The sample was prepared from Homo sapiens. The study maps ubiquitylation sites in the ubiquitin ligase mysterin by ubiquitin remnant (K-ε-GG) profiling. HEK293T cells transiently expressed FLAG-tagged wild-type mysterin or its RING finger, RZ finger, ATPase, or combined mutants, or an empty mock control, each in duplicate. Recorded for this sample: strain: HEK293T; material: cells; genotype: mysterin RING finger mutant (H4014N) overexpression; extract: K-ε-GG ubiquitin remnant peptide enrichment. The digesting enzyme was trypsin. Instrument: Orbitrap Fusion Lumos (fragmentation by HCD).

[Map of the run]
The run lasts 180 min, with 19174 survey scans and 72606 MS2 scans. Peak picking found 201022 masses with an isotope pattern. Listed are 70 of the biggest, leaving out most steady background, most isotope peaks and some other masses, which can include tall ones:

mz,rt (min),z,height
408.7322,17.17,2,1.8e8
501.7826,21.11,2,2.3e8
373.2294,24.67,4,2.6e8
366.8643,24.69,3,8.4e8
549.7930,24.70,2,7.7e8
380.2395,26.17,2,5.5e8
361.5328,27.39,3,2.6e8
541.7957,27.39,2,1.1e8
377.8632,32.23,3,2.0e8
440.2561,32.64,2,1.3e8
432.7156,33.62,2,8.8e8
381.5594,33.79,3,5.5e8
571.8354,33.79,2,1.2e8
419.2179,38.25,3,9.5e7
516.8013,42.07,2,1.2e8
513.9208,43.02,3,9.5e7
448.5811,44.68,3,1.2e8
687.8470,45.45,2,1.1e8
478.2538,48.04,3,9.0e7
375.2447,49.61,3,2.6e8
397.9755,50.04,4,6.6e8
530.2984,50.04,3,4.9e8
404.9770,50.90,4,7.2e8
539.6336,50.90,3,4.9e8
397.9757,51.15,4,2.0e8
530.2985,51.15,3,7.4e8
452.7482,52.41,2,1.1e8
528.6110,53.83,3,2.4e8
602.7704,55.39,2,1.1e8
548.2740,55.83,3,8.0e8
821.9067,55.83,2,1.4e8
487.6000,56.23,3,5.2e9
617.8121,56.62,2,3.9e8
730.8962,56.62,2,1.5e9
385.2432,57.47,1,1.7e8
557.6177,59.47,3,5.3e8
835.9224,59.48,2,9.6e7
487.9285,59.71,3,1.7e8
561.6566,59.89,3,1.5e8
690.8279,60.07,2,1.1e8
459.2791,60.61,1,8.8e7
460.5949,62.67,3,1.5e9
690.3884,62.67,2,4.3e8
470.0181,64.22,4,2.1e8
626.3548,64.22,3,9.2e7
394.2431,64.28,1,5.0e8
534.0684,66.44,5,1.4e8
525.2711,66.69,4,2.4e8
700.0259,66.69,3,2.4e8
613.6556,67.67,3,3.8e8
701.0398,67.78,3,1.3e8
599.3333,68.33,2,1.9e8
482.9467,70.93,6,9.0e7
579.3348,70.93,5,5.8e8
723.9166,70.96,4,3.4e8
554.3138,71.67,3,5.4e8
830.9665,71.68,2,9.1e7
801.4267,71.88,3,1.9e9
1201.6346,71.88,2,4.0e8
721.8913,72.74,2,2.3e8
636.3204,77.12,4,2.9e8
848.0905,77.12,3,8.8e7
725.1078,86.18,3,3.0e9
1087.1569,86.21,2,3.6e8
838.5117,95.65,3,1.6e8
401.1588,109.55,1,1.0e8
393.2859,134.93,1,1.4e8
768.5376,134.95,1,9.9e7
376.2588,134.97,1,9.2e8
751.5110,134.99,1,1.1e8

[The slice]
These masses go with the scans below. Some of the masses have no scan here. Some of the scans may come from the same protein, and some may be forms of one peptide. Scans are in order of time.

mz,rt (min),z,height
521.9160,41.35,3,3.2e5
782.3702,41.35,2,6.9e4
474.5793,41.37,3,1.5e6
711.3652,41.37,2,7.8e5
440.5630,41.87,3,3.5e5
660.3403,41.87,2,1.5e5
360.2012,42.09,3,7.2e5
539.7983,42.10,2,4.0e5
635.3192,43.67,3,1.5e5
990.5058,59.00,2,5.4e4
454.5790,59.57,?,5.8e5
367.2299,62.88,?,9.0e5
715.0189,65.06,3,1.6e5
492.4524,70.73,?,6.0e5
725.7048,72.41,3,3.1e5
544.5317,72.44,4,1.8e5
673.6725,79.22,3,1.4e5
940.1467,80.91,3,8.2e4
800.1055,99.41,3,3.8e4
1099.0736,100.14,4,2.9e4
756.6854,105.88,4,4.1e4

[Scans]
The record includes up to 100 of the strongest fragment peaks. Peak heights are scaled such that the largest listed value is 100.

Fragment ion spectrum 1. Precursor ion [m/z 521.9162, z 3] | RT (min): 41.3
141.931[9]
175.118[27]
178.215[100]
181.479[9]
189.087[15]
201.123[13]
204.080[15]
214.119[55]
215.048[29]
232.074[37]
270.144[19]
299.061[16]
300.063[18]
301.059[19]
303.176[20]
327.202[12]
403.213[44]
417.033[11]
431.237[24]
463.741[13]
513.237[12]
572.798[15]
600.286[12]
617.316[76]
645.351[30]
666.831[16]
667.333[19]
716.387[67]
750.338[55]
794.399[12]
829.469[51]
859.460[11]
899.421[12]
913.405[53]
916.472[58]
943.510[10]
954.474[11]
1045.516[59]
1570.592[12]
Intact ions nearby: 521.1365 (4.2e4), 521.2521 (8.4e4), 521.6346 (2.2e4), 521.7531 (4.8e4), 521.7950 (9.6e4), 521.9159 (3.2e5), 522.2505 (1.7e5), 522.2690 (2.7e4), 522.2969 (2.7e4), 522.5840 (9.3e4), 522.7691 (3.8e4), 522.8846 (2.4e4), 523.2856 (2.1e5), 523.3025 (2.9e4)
Peak labels:
  175.118 y1 +R
  303.176 y2 +Q
  431.237 y3 +Q
  617.316 y4 +W
  859.460 y5 +K[GG]
  916.472 y6 +G
  1045.516 y7 +E
  572.798 y8(2+) +V
  666.831 y10(2+) +ST
  232.074 b2 +AC[Carbamidomethyl]
  600.286 y4-NH3
  204.080 a2
  667.333 y10(2+) 13C
Peptide call: AC[Carbamidomethyl]STVEGK[GG]WQQR
How sure: almost certain
Alternative assignments: n/a
Source protein: BRCA1-A complex subunit RAP80 (UIMC1, Q96RL1)

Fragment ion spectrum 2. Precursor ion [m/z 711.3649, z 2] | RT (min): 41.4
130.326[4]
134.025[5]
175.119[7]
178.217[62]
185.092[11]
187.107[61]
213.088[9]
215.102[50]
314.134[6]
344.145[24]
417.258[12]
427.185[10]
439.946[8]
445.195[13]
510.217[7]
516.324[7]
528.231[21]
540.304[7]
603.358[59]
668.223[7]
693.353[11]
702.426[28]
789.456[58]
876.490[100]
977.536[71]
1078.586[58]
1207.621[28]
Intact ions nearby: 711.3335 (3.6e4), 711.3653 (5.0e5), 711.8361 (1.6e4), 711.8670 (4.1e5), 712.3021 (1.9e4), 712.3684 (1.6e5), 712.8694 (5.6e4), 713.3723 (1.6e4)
Peak labels:
  175.119 y1 +R
  417.258 y2 +K[GG]
  516.324 y3 +V
  603.358 y4 +S
  702.426 y5 +V
  789.456 y6 +S
  876.490 y7 +S
  977.536 y8 +T
  1078.586 y9 +T
  1207.621 y10 +E
  215.102 b2 +DV
  344.145 b3 +E
  445.195 b4 +T
  427.185 b4-H2O
  528.231 b5-H2O
  187.107 a2
Peptide call: DVETTSSVSVK[GG]R
How sure: almost certain
Alternative assignments: n/a
Source protein: BRCA1-A complex subunit RAP80 (UIMC1, Q96RL1)

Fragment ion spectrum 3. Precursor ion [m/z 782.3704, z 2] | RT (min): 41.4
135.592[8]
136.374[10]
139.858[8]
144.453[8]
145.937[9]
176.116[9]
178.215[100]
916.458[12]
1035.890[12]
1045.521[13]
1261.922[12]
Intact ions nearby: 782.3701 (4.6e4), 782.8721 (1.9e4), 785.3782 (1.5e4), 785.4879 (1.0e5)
Peak labels:
  916.458 y6
  1045.521 y7 +E
Peptide call: AC[Carbamidomethyl]STVEGK[GG]WQQR
How sure: about even
Alternative assignments: n/a
Source protein: BRCA1-A complex subunit RAP80 (UIMC1, Q96RL1), if the peptide is right

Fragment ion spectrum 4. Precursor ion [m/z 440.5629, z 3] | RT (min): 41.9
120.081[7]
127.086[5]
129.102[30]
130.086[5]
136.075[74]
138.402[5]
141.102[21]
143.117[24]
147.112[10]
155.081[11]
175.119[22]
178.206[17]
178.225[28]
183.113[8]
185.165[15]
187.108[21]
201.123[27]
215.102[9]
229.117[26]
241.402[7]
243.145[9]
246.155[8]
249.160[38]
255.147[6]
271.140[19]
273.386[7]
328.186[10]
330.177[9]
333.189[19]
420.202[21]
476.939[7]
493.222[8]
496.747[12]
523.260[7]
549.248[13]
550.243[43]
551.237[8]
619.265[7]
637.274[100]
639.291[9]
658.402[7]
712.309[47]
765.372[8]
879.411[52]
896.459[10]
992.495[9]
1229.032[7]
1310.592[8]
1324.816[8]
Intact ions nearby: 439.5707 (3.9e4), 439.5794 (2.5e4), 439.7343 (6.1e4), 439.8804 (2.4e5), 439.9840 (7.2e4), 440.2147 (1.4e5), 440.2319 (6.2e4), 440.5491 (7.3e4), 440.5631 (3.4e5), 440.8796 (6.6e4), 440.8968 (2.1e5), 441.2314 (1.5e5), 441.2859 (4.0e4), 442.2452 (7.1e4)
Peak labels:
  175.119 y1 +R
  246.155 y2 +A
  333.189 y3 +S
  493.222 y4 +C[Carbamidomethyl]
  550.243 y5 +G
  637.274 y6 +S
  879.411 y7 +K[GG]
  992.495 y8 +I
  496.747 y8(2+)
  229.117 b2 +LD
  328.186 b3 +V
  619.265 y6-H2O
  201.123 a2
Peptide call: LDVIK[GG]SGC[Carbamidomethyl]SAR
How sure: almost certain
Alternative assignments: n/a
Source protein: Serine/threonine-protein kinase Nek9 (NEK9, Q8TD19)

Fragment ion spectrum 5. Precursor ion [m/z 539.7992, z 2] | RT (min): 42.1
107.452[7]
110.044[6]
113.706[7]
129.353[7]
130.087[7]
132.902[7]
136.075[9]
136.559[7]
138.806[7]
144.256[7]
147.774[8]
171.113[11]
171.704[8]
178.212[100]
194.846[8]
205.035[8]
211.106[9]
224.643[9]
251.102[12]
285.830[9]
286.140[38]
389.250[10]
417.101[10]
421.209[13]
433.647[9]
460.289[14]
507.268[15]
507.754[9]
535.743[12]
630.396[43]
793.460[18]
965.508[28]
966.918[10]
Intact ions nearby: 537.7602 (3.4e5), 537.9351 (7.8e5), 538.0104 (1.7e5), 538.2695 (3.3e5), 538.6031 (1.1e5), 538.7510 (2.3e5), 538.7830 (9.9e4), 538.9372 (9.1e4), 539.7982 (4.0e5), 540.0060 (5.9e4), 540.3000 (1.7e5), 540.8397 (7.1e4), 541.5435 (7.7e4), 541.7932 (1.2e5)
Peak labels:
  389.250 y2 +K[GG]K
  460.289 y3 +A
  630.396 y5 +GL
  793.460 y6 +Y
  965.508 y8 +GD
  171.113 b2 +LG
  286.140 b3 +D
  130.087 y1-NH3
  136.075 imm(Y)
Peptide call: LGDYGLAK[GG]K
How sure: highly likely
Alternative assignments: LGDYGLAKK[GG] [less likely]
Source protein: Serine/threonine-protein kinase Nek9 (NEK9, Q8TD19)

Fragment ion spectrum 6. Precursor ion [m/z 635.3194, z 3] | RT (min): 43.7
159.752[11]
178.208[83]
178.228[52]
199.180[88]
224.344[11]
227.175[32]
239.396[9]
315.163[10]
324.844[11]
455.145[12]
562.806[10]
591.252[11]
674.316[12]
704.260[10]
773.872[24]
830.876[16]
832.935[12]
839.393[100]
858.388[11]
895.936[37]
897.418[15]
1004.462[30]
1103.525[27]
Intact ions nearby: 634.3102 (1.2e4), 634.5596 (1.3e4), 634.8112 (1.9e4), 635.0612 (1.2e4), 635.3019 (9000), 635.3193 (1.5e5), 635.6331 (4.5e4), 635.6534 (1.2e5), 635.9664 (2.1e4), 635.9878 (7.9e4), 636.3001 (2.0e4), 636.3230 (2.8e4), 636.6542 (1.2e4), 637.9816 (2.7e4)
Peak labels:
  591.252 y5
  1004.462 y8 +GNK[GG]
  1103.525 y9 +V
  773.872 y13(2+)
  839.393 y14(2+) +M
  895.936 y15(2+) +I
  227.175 b2 +II
  830.876 y14-NH3(2+)
  199.180 a2
Peptide call: IIMADKEVGNK[GG]EDAEK
How sure: more likely than not
Alternative assignments: IIMADKEVGNKEDAEK[GG] [less likely]
Source protein: BRCA1-A complex subunit RAP80 (UIMC1, Q96RL1)

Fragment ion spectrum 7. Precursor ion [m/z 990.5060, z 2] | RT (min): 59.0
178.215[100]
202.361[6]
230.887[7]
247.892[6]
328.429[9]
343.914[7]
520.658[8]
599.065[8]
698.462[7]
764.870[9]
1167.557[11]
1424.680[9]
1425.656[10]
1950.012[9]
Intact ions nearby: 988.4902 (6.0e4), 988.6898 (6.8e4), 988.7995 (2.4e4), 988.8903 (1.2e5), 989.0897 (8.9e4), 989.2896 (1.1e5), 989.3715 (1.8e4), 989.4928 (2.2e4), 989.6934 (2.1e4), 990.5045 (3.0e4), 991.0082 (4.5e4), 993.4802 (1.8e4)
Peak labels:
  1167.557 y10
  1424.680 y12 +QE
Peptide call: LLSK[GG]QETGTEFSQELR
How sure: about even
Alternative assignments: n/a
Source protein: IQ calmodulin-binding motif-containing protein 1 (IQCB1, Q15051), if the peptide is right

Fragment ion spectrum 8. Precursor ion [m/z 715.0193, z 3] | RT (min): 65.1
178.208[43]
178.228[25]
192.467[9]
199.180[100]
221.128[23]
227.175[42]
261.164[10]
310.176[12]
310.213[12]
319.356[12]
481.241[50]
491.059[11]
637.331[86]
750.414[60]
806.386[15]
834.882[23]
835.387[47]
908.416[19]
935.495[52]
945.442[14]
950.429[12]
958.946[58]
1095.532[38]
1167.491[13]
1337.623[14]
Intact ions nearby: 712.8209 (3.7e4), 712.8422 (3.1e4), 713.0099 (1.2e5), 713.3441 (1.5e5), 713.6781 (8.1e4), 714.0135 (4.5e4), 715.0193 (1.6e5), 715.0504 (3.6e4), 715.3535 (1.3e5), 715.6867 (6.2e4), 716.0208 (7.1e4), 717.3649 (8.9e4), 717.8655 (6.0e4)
Peak labels:
  310.176 y2 +YK
  481.241 y4 +GN
  637.331 y6 +GV
  750.414 y7 +L
  935.495 y9 +GQ
  1095.532 y10 +C[Carbamidomethyl]
  834.882 y14(2+)
  908.416 y15(2+) +F
  958.946 y16(2+) +T
  227.175 b2 +LL
  806.386 b7
  950.429 y16-NH3(2+)
  310.213 b3-H2O
  199.180 a2
  835.387 y14(2+) 13C
Peptide call: LLTFGC[Carbamidomethyl]NK[GG]C[Carbamidomethyl]GQLGVGNYK
How sure: almost certain
Alternative assignments: n/a
Source protein: Serine/threonine-protein kinase Nek9 (NEK9, Q8TD19)

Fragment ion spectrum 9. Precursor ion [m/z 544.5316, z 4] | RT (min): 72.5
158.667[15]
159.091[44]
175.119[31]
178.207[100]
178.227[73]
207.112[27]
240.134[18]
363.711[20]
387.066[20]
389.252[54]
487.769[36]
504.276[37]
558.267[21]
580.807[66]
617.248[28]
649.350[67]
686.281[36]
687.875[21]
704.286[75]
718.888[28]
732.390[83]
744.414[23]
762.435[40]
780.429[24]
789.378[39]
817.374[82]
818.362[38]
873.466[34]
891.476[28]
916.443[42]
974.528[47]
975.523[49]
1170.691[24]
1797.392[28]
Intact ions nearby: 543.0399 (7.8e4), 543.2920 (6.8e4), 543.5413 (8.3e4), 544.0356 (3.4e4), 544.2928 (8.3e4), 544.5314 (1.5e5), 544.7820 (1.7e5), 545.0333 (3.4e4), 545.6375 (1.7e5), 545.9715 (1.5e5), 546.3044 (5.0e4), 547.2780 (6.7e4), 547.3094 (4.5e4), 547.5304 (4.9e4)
Peak labels:
  175.119 y1 +R
  389.252 y3 +LT
  504.276 y4 +D
  732.390 y6 +EV
  974.528 y7 +K[GG]
  487.769 y7(2+)
  580.807 y8(2+) +W
  617.248 b5
  704.286 b6 +S
  817.374 b7 +L
  916.443 b8 +V
  686.281 b6-H2O
  789.378 a7
  558.267 internal WK[GG]E
  159.091 imm(W)
  975.523 y7 13C
Peptide call: RTEDDSLVVWK[GG]EVDLTR
How sure: almost certain
Alternative assignments: n/a
Source protein: Serine/threonine-protein kinase Nek9 (NEK9, Q8TD19)

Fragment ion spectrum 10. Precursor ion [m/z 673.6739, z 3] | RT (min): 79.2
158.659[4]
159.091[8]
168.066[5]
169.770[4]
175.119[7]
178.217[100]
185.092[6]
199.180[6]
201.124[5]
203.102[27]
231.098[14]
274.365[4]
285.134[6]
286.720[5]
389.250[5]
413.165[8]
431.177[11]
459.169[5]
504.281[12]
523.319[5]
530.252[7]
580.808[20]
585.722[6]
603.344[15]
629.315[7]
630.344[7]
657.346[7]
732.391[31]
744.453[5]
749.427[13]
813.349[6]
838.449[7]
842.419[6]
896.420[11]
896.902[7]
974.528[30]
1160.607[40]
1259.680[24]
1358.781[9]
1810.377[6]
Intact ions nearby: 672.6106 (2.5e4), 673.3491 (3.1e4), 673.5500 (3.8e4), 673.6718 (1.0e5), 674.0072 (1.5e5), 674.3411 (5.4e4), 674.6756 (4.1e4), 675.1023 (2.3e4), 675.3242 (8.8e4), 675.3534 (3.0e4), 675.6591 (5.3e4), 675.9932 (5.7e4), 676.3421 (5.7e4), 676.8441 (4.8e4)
Compared with scan 9, the neutral mass is about 156.10 Da lighter. The peaks in common include scan 9's y1, y3, y4, y6, y7 and y8(2+).
Peak labels:
  175.119 y1 +R
  389.250 y3 +LT
  504.281 y4 +D
  603.344 y5 +V
  732.391 y6 +E
  974.528 y7 +K[GG]
  1160.607 y8 +W
  580.808 y8(2+)
  1259.680 y9 +V
  630.344 y9(2+)
  231.098 b2 +TE
  203.102 a2
  201.124 internal SL
  431.177 internal DDSL
  159.091 imm(W)
Peptide call: TEDDSLVVWK[GG]EVDLTR
How sure: almost certain
Alternative assignments: n/a
Source protein: Serine/threonine-protein kinase Nek9 (NEK9, Q8TD19)

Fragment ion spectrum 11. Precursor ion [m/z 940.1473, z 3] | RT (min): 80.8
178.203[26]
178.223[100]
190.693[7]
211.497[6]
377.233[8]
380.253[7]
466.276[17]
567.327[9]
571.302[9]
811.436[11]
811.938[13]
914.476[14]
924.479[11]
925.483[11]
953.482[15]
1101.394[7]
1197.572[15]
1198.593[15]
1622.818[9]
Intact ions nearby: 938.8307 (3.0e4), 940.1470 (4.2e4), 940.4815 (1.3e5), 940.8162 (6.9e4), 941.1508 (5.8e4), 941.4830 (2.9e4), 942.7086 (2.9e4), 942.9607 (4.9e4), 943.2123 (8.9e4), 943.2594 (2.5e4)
Peak labels:
  466.276 y4
  567.327 y5 +T
  924.479 y7 +K[GG]D
  811.436 y14(2+)
  914.476 b8
  1197.572 b11 +PGE
  811.938 y14(2+) 13C
  925.483 y7 13C
Peptide call: VPFLEVNDPGEPSGLETLK[GG]DTPPPR
How sure: about even
Alternative assignments: n/a
Source protein: Sulfotransferase 1A3 (SULT1A3, P0DMM9), if the peptide is right

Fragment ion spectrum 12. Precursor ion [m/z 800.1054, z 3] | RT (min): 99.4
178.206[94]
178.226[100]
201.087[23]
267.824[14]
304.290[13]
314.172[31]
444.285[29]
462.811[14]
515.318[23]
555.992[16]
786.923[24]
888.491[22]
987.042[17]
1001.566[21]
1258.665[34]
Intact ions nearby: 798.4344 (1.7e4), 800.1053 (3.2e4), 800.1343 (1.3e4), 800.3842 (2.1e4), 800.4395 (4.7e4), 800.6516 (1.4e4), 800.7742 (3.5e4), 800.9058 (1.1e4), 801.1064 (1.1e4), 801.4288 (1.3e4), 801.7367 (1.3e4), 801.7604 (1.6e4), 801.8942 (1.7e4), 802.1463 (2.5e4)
Peak labels:
  444.285 y4
  515.318 y5 +A
  888.491 y7 +MK[GG]
  1001.566 y8 +L
  1258.665 y10 +EQ
  786.923 y13(2+) +TNV
  201.087 b2 +EA
  314.172 b3 +L
Peptide call: EALIAQISTNVEQLMK[GG]APSLK
How sure: highly likely
Alternative assignments: n/a
Source protein: IQ calmodulin-binding motif-containing protein 1 (IQCB1, Q15051)

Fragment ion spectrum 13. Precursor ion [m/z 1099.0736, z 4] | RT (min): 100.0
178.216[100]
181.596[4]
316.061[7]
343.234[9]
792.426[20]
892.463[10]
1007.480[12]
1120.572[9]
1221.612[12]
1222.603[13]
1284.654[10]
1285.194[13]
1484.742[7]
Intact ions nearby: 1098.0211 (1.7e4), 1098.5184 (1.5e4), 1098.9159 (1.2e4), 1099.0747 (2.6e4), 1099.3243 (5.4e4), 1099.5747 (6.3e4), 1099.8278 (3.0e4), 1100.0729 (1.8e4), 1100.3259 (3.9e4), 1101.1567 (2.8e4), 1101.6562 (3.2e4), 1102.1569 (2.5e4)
Peak labels:
  343.234 y3 +PVK
  1007.480 y9
  1120.572 y10 +L
  1221.612 y11 +T
  792.426 b6
Peptide call: TK[GG]STFLPPLPTSVQNLAHPPEVVLTDFQTLDGSQYNPVK
How sure: about even
Alternative assignments: n/a
Source protein: Bifunctional coenzyme A synthase (COASY, Q13057), if the peptide is right

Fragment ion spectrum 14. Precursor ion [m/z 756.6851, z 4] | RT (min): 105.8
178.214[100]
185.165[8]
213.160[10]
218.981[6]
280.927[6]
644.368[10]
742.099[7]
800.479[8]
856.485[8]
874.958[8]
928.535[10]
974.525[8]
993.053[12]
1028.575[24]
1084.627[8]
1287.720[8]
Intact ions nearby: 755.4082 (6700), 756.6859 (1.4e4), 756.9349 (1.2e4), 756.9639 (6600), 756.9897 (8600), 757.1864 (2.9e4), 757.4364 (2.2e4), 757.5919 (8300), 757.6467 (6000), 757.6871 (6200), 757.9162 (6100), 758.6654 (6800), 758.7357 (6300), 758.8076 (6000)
Peak labels:
  1287.720 y11
  644.368 y11(2+)
  928.535 y16(2+)
  1084.627 y19(2+) +LAQ
  213.160 b2 +VL
  856.485 b8
  185.165 a2
Peptide call: VLLSVAC[Carbamidomethyl]ILAQEQLVVGVADKDLLK[GG]SK
How sure: less likely
Alternative assignments: VLLSVAC[Carbamidomethyl]ILAQEQLVVGVADK[GG]DLLKSK [less likely]
Source protein: Bifunctional coenzyme A synthase (COASY, Q13057), if the peptide is right

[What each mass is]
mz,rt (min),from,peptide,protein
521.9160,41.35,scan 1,AC[Carbamidomethyl]STVEGK[GG]WQQR,UIMC1
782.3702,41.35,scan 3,AC[Carbamidomethyl]STVEGK[GG]WQQR (uncertain),"UIMC1, if the peptide is right"
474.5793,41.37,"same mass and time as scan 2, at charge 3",DVETTSSVSVK[GG]R,UIMC1
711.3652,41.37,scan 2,DVETTSSVSVK[GG]R,UIMC1
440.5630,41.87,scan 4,LDVIK[GG]SGC[Carbamidomethyl]SAR,NEK9
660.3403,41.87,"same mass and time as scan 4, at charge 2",LDVIK[GG]SGC[Carbamidomethyl]SAR,NEK9
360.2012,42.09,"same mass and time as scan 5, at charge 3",LGDYGLAK[GG]K (site uncertain),NEK9
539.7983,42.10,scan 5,LGDYGLAK[GG]K (site uncertain),NEK9
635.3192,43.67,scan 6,IIMADKEVGNK[GG]EDAEK (site uncertain),UIMC1
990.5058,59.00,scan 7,LLSK[GG]QETGTEFSQELR (uncertain),"IQCB1, if the peptide is right"
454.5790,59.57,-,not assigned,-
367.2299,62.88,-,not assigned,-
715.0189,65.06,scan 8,LLTFGC[Carbamidomethyl]NK[GG]C[Carbamidomethyl]GQLGVGNYK,NEK9
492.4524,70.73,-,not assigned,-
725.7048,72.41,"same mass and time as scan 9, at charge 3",RTEDDSLVVWK[GG]EVDLTR,NEK9
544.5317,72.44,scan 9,RTEDDSLVVWK[GG]EVDLTR,NEK9
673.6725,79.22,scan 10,TEDDSLVVWK[GG]EVDLTR,NEK9
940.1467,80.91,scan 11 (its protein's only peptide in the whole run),VPFLEVNDPGEPSGLETLK[GG]DTPPPR (uncertain),"SULT1A3, if the peptide is right (rests on one peptide)"
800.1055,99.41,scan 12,EALIAQISTNVEQLMK[GG]APSLK,IQCB1
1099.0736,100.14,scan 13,TK[GG]STFLPPLPTSVQNLAHPPEVVLTDFQTLDGSQYNPVK (uncertain),"COASY, if the peptide is right"
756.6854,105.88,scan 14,VLLSVAC[Carbamidomethyl]ILAQEQLVVGVADKDLLK[GG]SK (only a guess),"COASY, if the peptide is right"

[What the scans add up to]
- Scans 1, 2 and 6: 3 peptides of BRCA1-A complex subunit RAP80 (UIMC1, Q96RL1). These scans cover residues 21-32, 475-490 and 600-611 of its 719 residues. Scan 3 may belong here too.
- Scans 4, 5, 8, 9 and 10: 5 peptides of Serine/threonine-protein kinase Nek9 (NEK9, Q8TD19). These scans cover residues 71-87, 192-200, 362-372 and 618-635 of its 979 residues.